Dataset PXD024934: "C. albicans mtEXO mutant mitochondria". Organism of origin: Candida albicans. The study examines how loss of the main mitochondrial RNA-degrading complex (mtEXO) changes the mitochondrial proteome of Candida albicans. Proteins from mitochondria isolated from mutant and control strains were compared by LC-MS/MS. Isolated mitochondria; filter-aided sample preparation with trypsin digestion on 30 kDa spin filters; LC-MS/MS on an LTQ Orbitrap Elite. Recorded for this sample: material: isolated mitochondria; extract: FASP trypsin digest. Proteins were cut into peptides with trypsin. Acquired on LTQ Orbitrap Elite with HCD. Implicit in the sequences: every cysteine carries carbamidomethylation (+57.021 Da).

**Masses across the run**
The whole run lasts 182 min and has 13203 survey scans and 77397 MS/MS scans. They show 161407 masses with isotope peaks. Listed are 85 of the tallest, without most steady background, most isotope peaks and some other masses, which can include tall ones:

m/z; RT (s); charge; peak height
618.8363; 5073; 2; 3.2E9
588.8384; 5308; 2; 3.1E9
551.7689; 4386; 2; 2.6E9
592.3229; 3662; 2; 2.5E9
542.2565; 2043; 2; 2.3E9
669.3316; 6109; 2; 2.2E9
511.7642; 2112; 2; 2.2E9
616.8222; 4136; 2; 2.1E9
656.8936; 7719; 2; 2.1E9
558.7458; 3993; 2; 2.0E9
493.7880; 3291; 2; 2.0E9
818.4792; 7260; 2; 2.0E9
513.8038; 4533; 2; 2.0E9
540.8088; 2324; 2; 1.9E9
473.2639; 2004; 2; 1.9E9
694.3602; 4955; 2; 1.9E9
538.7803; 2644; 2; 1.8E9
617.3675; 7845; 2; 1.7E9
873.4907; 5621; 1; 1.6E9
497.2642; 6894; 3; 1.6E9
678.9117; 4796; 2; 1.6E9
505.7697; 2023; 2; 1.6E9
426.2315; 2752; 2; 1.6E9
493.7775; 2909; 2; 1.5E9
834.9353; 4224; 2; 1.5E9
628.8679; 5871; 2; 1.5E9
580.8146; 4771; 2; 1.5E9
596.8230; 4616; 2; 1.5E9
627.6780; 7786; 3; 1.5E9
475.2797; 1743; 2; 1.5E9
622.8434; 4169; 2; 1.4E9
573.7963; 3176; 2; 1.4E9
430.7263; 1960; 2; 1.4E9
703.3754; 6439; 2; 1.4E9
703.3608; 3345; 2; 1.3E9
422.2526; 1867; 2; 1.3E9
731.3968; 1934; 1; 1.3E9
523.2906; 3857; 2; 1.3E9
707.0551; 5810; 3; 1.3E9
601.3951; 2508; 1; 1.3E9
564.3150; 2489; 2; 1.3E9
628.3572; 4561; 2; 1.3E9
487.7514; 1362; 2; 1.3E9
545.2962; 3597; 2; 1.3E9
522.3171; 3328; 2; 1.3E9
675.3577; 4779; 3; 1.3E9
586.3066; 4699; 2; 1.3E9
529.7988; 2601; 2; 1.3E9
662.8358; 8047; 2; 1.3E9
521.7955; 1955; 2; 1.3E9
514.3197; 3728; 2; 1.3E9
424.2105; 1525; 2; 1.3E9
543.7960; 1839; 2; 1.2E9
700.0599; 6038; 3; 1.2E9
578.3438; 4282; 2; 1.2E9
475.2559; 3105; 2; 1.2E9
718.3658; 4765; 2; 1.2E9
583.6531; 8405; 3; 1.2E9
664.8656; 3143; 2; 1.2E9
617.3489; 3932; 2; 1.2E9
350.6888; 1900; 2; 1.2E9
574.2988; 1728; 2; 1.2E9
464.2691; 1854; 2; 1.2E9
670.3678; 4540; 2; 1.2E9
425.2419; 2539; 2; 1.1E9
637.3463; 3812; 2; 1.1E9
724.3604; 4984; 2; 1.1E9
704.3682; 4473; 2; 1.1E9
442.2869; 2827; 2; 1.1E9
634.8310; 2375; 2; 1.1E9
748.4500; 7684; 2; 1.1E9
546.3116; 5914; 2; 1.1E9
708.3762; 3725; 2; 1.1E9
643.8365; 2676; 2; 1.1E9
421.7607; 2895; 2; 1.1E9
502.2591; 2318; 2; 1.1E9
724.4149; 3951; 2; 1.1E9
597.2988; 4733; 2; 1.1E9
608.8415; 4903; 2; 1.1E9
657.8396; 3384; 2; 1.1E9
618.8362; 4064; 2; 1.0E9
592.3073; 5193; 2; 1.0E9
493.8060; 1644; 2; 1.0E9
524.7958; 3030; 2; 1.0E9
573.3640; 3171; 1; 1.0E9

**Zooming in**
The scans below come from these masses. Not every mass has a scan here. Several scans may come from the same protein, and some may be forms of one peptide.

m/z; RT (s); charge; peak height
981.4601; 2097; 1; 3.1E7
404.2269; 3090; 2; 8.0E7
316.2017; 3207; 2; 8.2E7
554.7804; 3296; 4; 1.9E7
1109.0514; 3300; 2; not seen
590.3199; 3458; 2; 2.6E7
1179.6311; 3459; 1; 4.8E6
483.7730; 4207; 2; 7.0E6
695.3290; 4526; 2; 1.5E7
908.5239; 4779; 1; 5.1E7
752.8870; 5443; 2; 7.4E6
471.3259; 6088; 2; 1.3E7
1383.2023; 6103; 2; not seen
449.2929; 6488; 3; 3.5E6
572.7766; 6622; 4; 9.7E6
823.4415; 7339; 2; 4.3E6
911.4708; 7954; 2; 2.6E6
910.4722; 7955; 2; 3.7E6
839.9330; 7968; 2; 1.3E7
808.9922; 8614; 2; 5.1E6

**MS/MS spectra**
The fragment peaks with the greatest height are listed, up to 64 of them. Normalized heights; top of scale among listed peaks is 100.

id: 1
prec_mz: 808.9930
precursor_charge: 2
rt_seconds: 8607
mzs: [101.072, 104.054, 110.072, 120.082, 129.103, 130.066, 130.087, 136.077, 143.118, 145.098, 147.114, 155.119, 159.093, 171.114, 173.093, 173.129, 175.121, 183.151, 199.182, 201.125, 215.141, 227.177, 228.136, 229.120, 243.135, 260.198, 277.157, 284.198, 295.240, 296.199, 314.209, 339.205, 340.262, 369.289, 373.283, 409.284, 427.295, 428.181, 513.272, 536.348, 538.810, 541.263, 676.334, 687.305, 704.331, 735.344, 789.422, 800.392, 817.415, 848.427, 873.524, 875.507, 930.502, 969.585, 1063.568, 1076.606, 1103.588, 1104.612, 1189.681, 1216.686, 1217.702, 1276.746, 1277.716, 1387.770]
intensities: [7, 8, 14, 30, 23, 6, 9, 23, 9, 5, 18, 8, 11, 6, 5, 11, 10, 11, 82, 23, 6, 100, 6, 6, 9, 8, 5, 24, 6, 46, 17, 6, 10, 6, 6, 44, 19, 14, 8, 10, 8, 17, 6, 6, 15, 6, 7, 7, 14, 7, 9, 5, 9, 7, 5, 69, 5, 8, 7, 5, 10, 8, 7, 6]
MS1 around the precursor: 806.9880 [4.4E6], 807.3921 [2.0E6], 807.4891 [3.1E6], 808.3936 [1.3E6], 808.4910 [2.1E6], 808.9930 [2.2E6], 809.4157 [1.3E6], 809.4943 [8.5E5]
Sequence: LLLSIPSENLYLIK isolated at M+1
Est. probability: 99%
Other possibilities: none
Protein: tRNA (Guanosine(18)-2'-O)-methyltransferase (CAALFM_C403830WA, A0A1D8PLX4)
What each peak is:
129.10 y1-H2O
130.09 y1-NH3
136.08 imm Y
147.11 y1
173.13 int(LS-CO)
199.18 a2
201.13 int(LS)
227.18 b2
228.14 int(NL)
260.20 y2
277.16 int(LY)
296.20 int(LLS-H2O)
314.21 int(LLS)
340.26 b3
373.28 y3
409.28 b4-H2O
427.30 b4
428.18 int(PSEN)
536.35 y4
538.81 y9++
541.26 int(PSENL)
704.33 int(PSENLY)
1076.61 y9
1189.68 y10

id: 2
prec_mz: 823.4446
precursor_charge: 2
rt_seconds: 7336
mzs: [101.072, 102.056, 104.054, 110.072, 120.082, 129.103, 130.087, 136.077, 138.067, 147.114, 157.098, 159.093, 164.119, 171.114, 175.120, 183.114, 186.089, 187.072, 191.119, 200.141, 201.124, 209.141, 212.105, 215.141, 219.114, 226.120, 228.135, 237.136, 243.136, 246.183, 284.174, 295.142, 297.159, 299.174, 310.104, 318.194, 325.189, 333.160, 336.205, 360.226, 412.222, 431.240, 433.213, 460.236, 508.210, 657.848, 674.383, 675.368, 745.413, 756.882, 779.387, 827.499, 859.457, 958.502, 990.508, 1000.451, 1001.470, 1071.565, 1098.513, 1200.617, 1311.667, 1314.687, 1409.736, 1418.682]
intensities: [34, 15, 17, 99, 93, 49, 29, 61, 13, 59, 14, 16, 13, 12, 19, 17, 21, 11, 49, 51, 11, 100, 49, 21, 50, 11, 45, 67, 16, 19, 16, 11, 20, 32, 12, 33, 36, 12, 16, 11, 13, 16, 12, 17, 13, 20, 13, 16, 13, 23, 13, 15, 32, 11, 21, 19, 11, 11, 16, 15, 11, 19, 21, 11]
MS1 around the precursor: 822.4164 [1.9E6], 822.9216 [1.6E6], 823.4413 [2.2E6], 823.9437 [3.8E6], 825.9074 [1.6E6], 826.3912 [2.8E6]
Sequence: AFLPNLMNASNLNVK
Est. probability: 98%
Other possibilities: none
Protein: tRNA (Guanosine(18)-2'-O)-methyltransferase (CAALFM_C403830WA, A0A1D8PLX4)
What each peak is:
104.05 imm M
120.08 imm F
129.10 y1-H2O
130.09 y1-NH3
147.11 y1
191.12 a2
219.11 b2
246.18 y2
325.19 int(LPN)
360.23 y3
657.85 y12++
674.38 y6
859.46 y8
990.51 y9
1200.62 y11-NH3
1314.69 y12

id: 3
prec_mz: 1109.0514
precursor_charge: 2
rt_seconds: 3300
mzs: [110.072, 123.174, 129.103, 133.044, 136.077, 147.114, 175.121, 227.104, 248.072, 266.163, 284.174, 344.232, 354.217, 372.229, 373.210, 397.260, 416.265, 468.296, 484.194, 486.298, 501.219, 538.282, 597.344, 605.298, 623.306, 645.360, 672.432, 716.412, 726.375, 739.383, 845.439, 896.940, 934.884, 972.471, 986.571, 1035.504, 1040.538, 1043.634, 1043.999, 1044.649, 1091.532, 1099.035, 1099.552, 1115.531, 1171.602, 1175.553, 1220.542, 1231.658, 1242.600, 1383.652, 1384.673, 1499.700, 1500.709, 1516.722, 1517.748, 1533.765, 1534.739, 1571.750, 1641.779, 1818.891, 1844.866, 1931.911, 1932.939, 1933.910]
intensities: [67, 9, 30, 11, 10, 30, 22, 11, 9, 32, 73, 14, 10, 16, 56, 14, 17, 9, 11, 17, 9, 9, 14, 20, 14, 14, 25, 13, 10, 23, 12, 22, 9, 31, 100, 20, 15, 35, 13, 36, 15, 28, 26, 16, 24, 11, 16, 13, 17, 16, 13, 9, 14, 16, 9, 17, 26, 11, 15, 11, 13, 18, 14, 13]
Sequence: KGSVTTAAEQSDSNIEEAIHK isolated at M+2
Est. probability: 99%
Other possibilities: none
Protein: FG-nucleoporin (CAALFM_CR02610CA, A0A1D8PS91)
What each peak is:
110.07 imm H
129.10 y1-H2O
147.11 y1
266.16 y2-H2O
284.17 y2
344.23 a4
354.22 b4-H2O
372.23 b4
373.21 int(VTTA)
397.26 y3
468.30 y4
597.34 y5
645.36 b7
726.38 y6
845.44 b9
1035.50 y20-NH3++
1040.54 y9
1044.00 y20++
1099.04 prec-H2O++
1099.55 prec-NH3++
1175.55 b12
1242.60 y11
1499.70 y13
1500.71 y13 M+1
1641.78 y15
1931.91 b19

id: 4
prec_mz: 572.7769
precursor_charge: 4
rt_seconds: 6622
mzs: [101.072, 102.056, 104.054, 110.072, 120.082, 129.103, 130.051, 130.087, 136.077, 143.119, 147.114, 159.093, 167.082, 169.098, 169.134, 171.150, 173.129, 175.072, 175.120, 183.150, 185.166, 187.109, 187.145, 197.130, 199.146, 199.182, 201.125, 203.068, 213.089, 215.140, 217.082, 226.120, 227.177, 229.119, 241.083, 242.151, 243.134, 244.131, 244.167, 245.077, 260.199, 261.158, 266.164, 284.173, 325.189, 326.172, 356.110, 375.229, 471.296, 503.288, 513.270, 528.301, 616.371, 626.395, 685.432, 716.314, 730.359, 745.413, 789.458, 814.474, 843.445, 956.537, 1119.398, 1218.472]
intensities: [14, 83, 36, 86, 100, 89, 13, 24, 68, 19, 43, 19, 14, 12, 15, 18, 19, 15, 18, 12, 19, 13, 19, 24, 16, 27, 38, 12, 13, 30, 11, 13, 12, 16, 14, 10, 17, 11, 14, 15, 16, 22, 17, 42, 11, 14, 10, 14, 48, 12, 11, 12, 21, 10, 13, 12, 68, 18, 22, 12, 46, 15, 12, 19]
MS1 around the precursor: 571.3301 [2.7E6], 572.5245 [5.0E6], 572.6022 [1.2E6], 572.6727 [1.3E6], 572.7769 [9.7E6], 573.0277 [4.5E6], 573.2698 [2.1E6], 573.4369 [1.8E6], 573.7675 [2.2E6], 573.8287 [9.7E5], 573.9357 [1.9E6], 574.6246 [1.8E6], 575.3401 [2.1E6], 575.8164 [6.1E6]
Sequence: VDKDEEEEEDIIISDMLHK isolated at M+1
Est. probability: 90%
Other possibilities: none
Protein: tRNA (Guanosine(18)-2'-O)-methyltransferase (CAALFM_C403830WA, A0A1D8PLX4)
What each peak is:
102.06 imm E
104.05 imm M
110.07 imm H
129.10 y1-H2O
130.09 y1-NH3
147.11 y1
187.11 a2
266.16 y2-H2O
284.17 y2
325.19 b3-H2O
326.17 b3-NH3
528.30 y4
716.31 b6
730.36 y6
843.45 y7
956.54 y8
1218.47 b10

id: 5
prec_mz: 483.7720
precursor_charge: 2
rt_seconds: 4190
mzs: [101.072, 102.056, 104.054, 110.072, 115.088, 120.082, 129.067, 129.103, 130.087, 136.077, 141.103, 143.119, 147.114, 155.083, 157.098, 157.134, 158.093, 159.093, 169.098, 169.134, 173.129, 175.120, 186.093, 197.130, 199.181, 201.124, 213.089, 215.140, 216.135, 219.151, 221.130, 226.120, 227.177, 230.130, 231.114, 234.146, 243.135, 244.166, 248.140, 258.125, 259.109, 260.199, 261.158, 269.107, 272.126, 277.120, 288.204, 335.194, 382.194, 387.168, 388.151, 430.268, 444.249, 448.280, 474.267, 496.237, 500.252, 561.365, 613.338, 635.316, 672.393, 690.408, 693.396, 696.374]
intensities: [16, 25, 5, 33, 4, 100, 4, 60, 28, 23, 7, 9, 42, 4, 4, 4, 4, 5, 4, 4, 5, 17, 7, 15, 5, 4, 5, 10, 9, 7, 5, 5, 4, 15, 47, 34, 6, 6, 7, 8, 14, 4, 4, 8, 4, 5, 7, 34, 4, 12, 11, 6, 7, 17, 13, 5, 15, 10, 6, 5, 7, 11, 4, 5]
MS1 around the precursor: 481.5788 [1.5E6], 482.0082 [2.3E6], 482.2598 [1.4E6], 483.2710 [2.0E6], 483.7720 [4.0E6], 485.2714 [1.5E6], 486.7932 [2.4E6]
Sequence: QFELLTSK isolated at M+1
Est. probability: 99%
Other possibilities: none
Protein: FG-nucleoporin (CAALFM_CR02610CA, A0A1D8PS91)
What each peak is:
101.07 a1
102.06 imm E
120.08 imm F
129.10 y1-H2O
130.09 y1-NH3
147.11 y1
197.13 int(LT-H2O)
199.18 int(LL-CO)
215.14 int(LT)
216.14 y2-H2O
227.18 int(LL)
234.15 y2
243.14 int(EL)
248.14 a2
258.13 b2-H2O
259.11 b2-NH3
277.12 int(FE)
335.19 y3
387.17 b3-H2O
388.15 b3-NH3
430.27 y4-H2O
448.28 y4
474.27 prec-H2O++
500.25 b4-H2O
561.37 y5
613.34 b5-H2O
672.39 y6-H2O
690.41 y6

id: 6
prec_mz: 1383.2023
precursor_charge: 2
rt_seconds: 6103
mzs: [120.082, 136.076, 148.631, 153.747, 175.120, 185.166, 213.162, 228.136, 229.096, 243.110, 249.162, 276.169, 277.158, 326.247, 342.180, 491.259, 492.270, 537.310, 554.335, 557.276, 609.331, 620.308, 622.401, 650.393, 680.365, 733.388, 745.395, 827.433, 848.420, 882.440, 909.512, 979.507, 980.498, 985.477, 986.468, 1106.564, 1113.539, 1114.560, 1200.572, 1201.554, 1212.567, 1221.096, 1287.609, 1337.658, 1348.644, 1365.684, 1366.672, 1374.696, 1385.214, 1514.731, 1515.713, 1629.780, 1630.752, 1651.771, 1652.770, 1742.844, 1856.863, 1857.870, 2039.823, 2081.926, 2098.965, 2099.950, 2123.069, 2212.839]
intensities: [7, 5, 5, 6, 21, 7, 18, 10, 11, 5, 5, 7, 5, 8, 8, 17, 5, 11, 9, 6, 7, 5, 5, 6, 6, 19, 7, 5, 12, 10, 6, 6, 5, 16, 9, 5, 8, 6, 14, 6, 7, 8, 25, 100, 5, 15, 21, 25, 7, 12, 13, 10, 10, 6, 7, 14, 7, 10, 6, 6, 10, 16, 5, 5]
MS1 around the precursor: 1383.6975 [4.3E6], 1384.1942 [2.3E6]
Sequence: VLLNNINQNLDNLSSQHDLENTTR
Est. probability: 99%
Other possibilities: none
Protein: FG-nucleoporin (CAALFM_CR02610CA, A0A1D8PS91)
What each peak is:
175.12 y1
185.17 a2
213.16 b2
228.14 int(LN)
229.10 int(NN)
243.11 int(NQ)
276.17 y2
326.25 b3
342.18 int(LNN)
491.26 y4
537.31 b5-NH3
554.34 b5
620.31 y5
650.39 b6-NH3
733.39 y6
848.42 y7
909.51 b8
985.48 y8
1113.54 y9
1200.57 y10
1287.61 y11
1374.70 prec-NH3++
1514.73 y13
1629.78 y14
1742.84 y15
1856.86 y16
1857.87 y16 M+1
2098.97 y18

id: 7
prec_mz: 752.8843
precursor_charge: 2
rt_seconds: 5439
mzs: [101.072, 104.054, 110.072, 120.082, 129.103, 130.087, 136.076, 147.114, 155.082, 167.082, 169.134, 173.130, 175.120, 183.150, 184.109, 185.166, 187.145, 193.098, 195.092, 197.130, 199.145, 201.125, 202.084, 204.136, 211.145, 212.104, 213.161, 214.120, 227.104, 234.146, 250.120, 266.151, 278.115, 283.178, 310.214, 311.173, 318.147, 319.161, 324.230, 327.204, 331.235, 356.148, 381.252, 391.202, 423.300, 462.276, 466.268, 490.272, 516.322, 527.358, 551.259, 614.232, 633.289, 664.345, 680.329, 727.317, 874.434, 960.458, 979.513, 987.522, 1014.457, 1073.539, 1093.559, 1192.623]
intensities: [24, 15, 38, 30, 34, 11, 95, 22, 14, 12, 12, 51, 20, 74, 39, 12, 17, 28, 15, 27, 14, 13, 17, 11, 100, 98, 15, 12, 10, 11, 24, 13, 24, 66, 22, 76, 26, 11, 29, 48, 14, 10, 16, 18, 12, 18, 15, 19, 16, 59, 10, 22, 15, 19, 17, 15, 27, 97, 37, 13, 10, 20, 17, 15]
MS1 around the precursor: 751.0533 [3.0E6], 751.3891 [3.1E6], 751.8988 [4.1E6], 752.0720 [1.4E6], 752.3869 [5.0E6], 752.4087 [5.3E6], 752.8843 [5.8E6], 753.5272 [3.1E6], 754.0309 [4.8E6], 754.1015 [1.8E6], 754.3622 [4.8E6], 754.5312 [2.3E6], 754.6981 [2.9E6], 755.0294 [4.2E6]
Sequence: GYPLLPEEEEISK isolated at M+1
Est. probability: 70%
Other possibilities: none
Protein: FG-nucleoporin (CAALFM_CR02610CA, A0A1D8PS91), if the peptide is right
What each peak is:
129.10 y1-H2O
130.09 y1-NH3
136.08 imm Y
147.11 y1
193.10 a2
234.15 y2
318.15 b3
960.46 y8
1073.54 y9

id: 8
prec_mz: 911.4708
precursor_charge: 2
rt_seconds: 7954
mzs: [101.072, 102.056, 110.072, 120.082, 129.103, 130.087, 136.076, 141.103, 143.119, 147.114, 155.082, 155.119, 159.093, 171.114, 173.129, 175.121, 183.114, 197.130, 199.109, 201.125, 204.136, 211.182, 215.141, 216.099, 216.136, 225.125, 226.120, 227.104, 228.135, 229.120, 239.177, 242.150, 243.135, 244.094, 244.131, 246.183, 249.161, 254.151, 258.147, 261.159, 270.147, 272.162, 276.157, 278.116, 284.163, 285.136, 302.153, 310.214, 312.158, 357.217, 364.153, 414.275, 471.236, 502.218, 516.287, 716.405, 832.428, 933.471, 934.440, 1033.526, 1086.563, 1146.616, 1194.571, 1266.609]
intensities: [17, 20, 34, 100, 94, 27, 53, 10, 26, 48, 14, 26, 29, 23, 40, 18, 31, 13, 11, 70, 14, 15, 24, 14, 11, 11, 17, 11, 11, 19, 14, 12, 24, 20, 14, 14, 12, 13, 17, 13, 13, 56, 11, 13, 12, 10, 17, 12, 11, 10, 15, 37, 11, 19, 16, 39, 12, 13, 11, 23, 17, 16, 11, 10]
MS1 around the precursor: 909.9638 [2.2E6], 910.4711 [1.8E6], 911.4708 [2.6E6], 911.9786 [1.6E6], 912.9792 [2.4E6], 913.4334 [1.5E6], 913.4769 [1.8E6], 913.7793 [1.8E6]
Sequence: TVAVTADQWMPMIEVK isolated at M+3
Est. probability: 90%
Other possibilities: none
Protein: tRNA (Guanosine(18)-2'-O)-methyltransferase (CAALFM_C403830WA, A0A1D8PLX4)
What each peak is:
101.07 imm Q
102.06 imm E
129.10 y1-H2O
130.09 y1-NH3
147.11 y1
159.09 imm W
173.13 a2
183.11 b2-H2O
201.13 b2
246.18 y2
254.15 b3-H2O
272.16 b3
357.22 y3-H2O
716.41 y6
1033.53 y8

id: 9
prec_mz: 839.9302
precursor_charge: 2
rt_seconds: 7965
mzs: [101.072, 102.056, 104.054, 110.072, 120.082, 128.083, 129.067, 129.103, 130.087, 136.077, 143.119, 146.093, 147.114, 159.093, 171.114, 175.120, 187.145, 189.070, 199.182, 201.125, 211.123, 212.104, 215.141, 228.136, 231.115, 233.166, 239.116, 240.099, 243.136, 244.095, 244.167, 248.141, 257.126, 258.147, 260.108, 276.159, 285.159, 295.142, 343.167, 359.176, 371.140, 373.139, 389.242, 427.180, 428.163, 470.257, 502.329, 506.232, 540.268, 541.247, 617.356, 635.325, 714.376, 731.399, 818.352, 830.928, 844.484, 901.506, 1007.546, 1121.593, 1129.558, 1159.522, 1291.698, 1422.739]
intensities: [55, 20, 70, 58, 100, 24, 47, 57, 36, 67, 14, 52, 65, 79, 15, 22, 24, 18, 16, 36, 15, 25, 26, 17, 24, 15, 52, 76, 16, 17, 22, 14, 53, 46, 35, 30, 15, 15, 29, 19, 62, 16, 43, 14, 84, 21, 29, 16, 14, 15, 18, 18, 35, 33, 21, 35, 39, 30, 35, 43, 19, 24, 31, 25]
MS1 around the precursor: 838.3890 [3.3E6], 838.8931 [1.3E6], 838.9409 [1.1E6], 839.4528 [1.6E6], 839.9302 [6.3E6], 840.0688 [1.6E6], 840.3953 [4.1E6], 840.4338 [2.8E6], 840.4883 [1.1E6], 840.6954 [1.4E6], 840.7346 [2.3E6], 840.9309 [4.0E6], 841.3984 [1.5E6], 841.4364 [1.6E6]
Sequence: QQMGLNYLNDILEK
Est. probability: 99%
Other possibilities: none
Protein: FG-nucleoporin (CAALFM_CR02610CA, A0A1D8PS91)
What each peak is:
101.07 a1
102.06 imm E
104.05 imm M
129.10 y1-H2O
130.09 y1-NH3
136.08 imm Y
143.12 int(GL-CO)
147.11 y1
171.11 int(GL)
189.07 int(MG)
215.14 int(LE-CO)
228.14 int(LN)
239.12 b2-H2O
240.10 b2-NH3
243.14 int(LE)
257.13 b2
258.15 y2-H2O
260.11 int(QM)
276.16 y2
285.16 int(GLN)
371.14 b3-NH3
389.24 y3
427.18 b4-H2O
428.16 b4-NH3
502.33 y4
506.23 int(YLND)
540.27 b5-H2O
541.25 b5-NH3
617.36 y5
714.38 y6-NH3
731.40 y6
818.35 b7-NH3
830.93 prec-H2O++
844.48 y7
1007.55 y8
1121.59 y9
1159.52 b10-H2O
1291.70 y11
1422.74 y12

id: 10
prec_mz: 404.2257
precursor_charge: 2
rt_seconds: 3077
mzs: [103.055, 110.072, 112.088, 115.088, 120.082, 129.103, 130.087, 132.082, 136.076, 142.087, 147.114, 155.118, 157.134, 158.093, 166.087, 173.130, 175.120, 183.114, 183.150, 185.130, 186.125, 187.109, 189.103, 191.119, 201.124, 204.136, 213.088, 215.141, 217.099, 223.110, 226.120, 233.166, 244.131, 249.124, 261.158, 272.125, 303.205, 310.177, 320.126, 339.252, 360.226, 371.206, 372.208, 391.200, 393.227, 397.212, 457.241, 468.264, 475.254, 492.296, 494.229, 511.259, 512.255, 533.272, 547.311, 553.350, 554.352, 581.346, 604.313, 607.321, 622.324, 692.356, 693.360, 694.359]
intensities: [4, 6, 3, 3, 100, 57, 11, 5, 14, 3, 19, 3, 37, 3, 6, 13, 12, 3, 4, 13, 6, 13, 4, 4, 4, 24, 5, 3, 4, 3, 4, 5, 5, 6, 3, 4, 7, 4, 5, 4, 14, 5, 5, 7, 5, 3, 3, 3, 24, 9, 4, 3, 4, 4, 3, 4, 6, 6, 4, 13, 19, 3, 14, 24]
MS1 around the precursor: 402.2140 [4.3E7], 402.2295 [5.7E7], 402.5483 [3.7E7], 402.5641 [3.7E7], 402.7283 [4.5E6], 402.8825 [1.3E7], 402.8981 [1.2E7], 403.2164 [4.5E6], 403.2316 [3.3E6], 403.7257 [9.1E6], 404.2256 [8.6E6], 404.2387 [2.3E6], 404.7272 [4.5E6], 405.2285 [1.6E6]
Sequence: LSDVFAR
Est. probability: 98%
Other possibilities: none
Protein: FG-nucleoporin (CAALFM_CR02610CA, A0A1D8PS91)
What each peak is:
112.09 imm R-NH3
120.08 imm F
158.09 y1-NH3
173.13 a2
175.12 y1
183.11 b2-H2O
201.12 b2
393.23 y3
397.21 b4-H2O
492.30 y4
607.32 y5
694.36 y6

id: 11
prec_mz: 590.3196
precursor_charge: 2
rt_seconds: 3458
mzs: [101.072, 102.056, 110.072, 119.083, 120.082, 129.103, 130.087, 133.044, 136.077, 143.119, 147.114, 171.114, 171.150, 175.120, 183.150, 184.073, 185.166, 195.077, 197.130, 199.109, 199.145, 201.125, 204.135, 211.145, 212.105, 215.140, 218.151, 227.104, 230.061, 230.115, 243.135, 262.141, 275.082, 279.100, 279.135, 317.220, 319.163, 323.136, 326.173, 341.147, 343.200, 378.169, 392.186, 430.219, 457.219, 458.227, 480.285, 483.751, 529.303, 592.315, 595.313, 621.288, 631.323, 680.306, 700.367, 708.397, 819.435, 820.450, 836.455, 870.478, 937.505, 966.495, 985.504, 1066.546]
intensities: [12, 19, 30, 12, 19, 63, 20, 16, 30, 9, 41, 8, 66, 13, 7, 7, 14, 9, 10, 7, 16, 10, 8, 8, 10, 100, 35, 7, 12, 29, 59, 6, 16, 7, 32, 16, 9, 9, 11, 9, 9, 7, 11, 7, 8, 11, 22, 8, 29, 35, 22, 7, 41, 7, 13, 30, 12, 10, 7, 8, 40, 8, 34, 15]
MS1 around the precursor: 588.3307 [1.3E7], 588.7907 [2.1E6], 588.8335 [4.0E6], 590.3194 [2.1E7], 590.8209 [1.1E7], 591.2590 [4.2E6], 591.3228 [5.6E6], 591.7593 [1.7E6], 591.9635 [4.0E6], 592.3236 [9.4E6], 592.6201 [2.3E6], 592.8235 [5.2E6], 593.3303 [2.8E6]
Sequence: IETQLDYVAK
Est. probability: 99%
Other possibilities: none
Protein: FG-nucleoporin (CAALFM_CR02610CA, A0A1D8PS91)
What each peak is:
101.07 imm Q
102.06 imm E
129.10 y1-H2O
130.09 y1-NH3
136.08 imm Y
147.11 y1
201.13 y2-NH3
215.14 a2
218.15 y2
243.14 b2
317.22 y3
326.17 b3-H2O
343.20 int(TQL)
378.17 int(DYV)
392.19 int(LDY)
458.23 int(TQLD)
480.29 y4
595.31 y5
708.40 y6
819.44 y7-NH3
836.46 y7
937.51 y8
1066.55 y9

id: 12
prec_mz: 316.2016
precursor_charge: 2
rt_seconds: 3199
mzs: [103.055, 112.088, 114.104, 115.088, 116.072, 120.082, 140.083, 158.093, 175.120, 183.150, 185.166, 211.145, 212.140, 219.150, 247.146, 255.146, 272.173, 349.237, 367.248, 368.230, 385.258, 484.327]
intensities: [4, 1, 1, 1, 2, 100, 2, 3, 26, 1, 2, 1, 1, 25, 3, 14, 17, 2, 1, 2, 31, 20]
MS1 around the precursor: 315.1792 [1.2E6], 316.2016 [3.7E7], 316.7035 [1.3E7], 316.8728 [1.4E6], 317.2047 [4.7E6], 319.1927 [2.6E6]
Sequence: none found

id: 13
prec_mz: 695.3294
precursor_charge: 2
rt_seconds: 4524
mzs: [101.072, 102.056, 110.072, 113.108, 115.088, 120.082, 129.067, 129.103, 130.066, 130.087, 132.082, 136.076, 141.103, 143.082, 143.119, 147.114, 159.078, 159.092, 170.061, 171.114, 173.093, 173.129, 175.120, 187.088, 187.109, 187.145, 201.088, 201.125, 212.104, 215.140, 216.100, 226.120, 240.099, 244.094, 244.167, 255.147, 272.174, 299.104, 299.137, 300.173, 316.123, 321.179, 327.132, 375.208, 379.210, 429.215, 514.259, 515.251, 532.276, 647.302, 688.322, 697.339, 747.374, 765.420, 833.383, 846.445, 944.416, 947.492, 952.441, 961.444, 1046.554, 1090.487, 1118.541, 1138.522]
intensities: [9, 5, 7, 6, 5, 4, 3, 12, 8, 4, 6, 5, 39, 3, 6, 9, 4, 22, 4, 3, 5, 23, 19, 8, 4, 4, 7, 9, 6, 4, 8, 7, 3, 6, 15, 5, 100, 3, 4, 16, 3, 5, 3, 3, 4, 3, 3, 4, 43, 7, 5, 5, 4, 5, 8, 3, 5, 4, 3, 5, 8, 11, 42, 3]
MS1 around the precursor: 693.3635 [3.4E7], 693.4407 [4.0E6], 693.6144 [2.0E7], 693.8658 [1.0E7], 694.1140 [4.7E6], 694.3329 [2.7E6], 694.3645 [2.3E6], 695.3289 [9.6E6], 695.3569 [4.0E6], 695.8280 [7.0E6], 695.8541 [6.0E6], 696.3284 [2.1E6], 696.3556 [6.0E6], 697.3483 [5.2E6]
Sequence: IWEQWDPNSSK
Est. probability: 99%
Other possibilities: none
Protein: FG-nucleoporin (CAALFM_CR02610CA, A0A1D8PS91)
What each peak is:
101.07 imm Q
102.06 imm E
129.10 y1-H2O
130.09 y1-NH3
147.11 y1
159.09 imm W
212.10 int(PN)
272.17 a2
299.14 int(PNS)
300.17 b2
321.18 y3
327.13 int(DPN)
429.22 b3
515.25 y5-NH3
532.28 y5
647.30 y6
833.38 y7
944.42 y8-NH3
961.44 y8
1090.49 y9
Another precursor seems to contribute: SLDQTVDSVAMPK, charge 2, m/z 695.85; its peaks: b2 201.13, y2 244.17, y3 375.21, y7 747.37, y8 846.45, y9 947.49

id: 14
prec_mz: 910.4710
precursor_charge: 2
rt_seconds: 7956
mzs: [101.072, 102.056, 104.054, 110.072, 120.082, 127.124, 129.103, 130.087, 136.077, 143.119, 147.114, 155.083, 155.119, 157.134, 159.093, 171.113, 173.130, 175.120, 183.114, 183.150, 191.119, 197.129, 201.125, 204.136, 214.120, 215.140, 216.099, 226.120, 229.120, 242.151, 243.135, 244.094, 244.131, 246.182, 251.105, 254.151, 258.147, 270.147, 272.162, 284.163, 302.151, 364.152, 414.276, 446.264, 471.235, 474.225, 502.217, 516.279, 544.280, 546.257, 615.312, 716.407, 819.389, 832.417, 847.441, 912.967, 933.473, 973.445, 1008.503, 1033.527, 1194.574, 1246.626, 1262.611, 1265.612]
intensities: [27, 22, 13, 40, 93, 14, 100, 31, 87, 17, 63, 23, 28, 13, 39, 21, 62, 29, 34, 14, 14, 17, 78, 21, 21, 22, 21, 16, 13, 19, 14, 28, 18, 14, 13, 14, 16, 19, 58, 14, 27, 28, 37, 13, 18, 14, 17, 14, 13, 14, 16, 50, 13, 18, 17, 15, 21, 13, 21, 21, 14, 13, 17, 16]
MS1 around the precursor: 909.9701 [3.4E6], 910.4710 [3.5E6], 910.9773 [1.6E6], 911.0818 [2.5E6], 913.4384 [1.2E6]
Sequence: TVAVTADQWMPMIEVK isolated at M+1
Est. probability: 90%
Other possibilities: none
Protein: tRNA (Guanosine(18)-2'-O)-methyltransferase (CAALFM_C403830WA, A0A1D8PLX4)
What each peak is:
101.07 imm Q
102.06 imm E
104.05 imm M
129.10 y1-H2O
130.09 y1-NH3
147.11 y1
159.09 imm W
173.13 a2
183.11 b2-H2O
201.13 b2
246.18 y2
254.15 b3-H2O
272.16 b3
716.41 y6
847.44 y7
1033.53 y8

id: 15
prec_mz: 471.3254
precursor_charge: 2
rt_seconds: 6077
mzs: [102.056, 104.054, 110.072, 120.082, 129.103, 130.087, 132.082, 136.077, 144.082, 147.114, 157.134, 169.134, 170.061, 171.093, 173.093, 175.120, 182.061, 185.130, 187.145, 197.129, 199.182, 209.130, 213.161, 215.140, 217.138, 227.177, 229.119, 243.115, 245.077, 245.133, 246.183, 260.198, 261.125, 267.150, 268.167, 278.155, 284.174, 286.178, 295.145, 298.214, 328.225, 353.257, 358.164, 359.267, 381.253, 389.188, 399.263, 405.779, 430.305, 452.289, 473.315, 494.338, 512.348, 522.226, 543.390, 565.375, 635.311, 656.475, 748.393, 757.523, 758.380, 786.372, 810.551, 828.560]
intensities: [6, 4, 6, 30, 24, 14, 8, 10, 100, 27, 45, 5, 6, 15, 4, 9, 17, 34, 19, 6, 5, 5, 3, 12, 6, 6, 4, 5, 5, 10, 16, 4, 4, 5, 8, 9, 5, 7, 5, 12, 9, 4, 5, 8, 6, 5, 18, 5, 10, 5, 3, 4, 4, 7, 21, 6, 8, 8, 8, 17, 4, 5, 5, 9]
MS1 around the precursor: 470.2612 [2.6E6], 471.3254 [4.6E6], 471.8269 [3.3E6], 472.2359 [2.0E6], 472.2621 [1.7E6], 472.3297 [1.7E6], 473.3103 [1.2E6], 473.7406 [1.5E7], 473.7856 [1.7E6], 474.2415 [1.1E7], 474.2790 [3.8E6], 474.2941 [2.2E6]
Sequence: LATILAIVK
Est. probability: 99%
Other possibilities: none
Protein: FG-nucleoporin (CAALFM_CR02610CA, A0A1D8PS91)
What each peak is:
129.10 y1-H2O
130.09 y1-NH3
147.11 y1
157.13 a2
185.13 b2
246.18 y2
268.17 b3-H2O
286.18 b3
298.21 int(ILA)
328.23 int(TIL)
359.27 y3
381.25 b4-H2O
399.26 b4
405.78 y8-H2O++
430.31 y4
494.34 b5-H2O
512.35 b5
543.39 y5
565.38 b6-H2O
656.48 y6
757.52 y7
810.55 y8-H2O
828.56 y8

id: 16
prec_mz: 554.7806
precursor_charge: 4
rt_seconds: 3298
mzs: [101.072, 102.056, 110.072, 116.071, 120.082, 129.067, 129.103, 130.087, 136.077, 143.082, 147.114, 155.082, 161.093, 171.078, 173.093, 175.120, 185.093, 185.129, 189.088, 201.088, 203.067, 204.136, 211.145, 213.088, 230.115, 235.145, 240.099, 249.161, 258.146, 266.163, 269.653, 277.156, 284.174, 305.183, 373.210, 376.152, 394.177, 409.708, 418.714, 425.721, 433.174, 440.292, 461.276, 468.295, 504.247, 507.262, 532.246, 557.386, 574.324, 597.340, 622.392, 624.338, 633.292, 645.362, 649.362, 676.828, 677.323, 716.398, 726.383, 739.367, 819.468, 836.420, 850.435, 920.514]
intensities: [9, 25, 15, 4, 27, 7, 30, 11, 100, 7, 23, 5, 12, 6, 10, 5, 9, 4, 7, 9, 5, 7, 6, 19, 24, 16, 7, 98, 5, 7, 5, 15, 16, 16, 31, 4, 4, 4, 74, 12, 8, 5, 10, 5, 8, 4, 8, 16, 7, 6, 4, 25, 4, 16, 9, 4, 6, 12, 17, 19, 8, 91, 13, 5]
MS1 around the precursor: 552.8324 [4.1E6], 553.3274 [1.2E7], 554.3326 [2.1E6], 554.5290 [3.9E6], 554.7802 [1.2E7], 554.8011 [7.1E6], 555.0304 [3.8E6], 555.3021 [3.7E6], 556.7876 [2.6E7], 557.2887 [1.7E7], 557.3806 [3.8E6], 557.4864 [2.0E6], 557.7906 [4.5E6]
Sequence: KGSVTTAAEQSDSNIEEAIHK isolated at M+1
Est. probability: 90%
Other possibilities: none
Protein: FG-nucleoporin (CAALFM_CR02610CA, A0A1D8PS91)
What each peak is:
101.07 imm Q
102.06 imm E
110.07 imm H
129.10 y1-H2O
130.09 y1-NH3
147.11 y1
266.16 y2-H2O
284.17 y2
468.30 y4
574.32 b6
597.34 y5
645.36 b7
676.83 y12-H2O++
677.32 y12-H2O++ M+1
716.40 b8
726.38 y6

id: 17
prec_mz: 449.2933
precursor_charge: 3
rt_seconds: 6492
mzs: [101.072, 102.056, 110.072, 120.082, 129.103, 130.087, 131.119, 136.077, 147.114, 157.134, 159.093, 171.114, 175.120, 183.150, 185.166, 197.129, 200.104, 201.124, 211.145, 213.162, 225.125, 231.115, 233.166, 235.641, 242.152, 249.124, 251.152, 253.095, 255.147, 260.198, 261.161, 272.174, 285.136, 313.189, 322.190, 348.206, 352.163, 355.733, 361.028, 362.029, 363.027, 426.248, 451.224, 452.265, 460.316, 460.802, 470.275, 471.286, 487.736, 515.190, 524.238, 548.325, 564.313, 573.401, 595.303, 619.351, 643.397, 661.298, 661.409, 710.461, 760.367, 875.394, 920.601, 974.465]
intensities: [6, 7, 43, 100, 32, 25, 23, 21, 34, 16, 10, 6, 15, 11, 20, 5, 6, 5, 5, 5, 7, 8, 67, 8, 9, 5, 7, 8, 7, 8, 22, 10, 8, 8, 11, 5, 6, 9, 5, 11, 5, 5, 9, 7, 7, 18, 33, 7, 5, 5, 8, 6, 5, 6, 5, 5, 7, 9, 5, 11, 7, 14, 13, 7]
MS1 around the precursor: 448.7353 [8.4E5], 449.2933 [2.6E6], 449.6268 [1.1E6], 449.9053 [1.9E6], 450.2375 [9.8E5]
Sequence: LQALPLHLSIIK
Est. probability: 99%
Other possibilities: none
Protein: tRNA (Guanosine(18)-2'-O)-methyltransferase (CAALFM_C403830WA, A0A1D8PLX4)
What each peak is:
101.07 imm Q
110.07 imm H
129.10 y1-H2O
130.09 y1-NH3
147.11 y1
225.13 b2-NH3
242.15 b2
260.20 y2
313.19 b3
348.21 int(PLH)
355.73 y6++
460.32 y4
460.80 y8++
548.33 int(PLHLS)
573.40 y5
661.41 int(PLHLSI)
710.46 y6
920.60 y8

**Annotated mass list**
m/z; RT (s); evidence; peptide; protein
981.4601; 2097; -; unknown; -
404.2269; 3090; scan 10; LSDVFAR; FG-nucleoporin (A0A1D8PS91)
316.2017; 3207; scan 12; unknown; -
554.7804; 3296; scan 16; KGSVTTAAEQSDSNIEEAIHK isolated at M+1; FG-nucleoporin (A0A1D8PS91)
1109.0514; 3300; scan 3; KGSVTTAAEQSDSNIEEAIHK isolated at M+2; FG-nucleoporin (A0A1D8PS91)
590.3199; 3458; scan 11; IETQLDYVAK; FG-nucleoporin (A0A1D8PS91)
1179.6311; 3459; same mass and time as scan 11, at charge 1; IETQLDYVAK; FG-nucleoporin (A0A1D8PS91)
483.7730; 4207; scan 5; QFELLTSK isolated at M+1; FG-nucleoporin (A0A1D8PS91)
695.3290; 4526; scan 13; IWEQWDPNSSK; FG-nucleoporin (A0A1D8PS91)
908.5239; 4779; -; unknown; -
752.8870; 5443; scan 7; GYPLLPEEEEISK isolated at M+1 (uncertain); FG-nucleoporin (A0A1D8PS91), if the peptide is right
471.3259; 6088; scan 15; LATILAIVK; FG-nucleoporin (A0A1D8PS91)
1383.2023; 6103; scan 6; VLLNNINQNLDNLSSQHDLENTTR; FG-nucleoporin (A0A1D8PS91)
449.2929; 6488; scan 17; LQALPLHLSIIK; tRNA (Guanosine(18)-2'-O)-methyltransferase (A0A1D8PLX4)
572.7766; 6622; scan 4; VDKDEEEEEDIIISDMLHK isolated at M+1; tRNA (Guanosine(18)-2'-O)-methyltransferase (A0A1D8PLX4)
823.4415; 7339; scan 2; AFLPNLMNASNLNVK; tRNA (Guanosine(18)-2'-O)-methyltransferase (A0A1D8PLX4)
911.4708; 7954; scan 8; TVAVTADQWMPMIEVK isolated at M+3; tRNA (Guanosine(18)-2'-O)-methyltransferase (A0A1D8PLX4)
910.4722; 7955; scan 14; TVAVTADQWMPMIEVK isolated at M+1; tRNA (Guanosine(18)-2'-O)-methyltransferase (A0A1D8PLX4)
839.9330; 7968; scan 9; QQMGLNYLNDILEK; FG-nucleoporin (A0A1D8PS91)
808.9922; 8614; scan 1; LLLSIPSENLYLIK isolated at M+1; tRNA (Guanosine(18)-2'-O)-methyltransferase (A0A1D8PLX4)

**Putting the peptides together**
- Scans 1, 2, 4, 8, 14 and 17: 5 peptides of tRNA (Guanosine(18)-2'-O)-methyltransferase (CAALFM_C403830WA, A0A1D8PLX4). These scans cover residues 367-380, 389-403, 805-816, 828-846 and 1333-1348 of its 1440 residues.
- Scans 3, 5, 6, 9, 10, 11, 13, 15 and 16: 8 peptides of FG-nucleoporin (CAALFM_CR02610CA, A0A1D8PS91). These scans cover residues 317-327, 387-396, 399-422, 440-448, 464-471, 482-488, 524-544 and 552-565 of its 576 residues. Scan 7 may belong here too.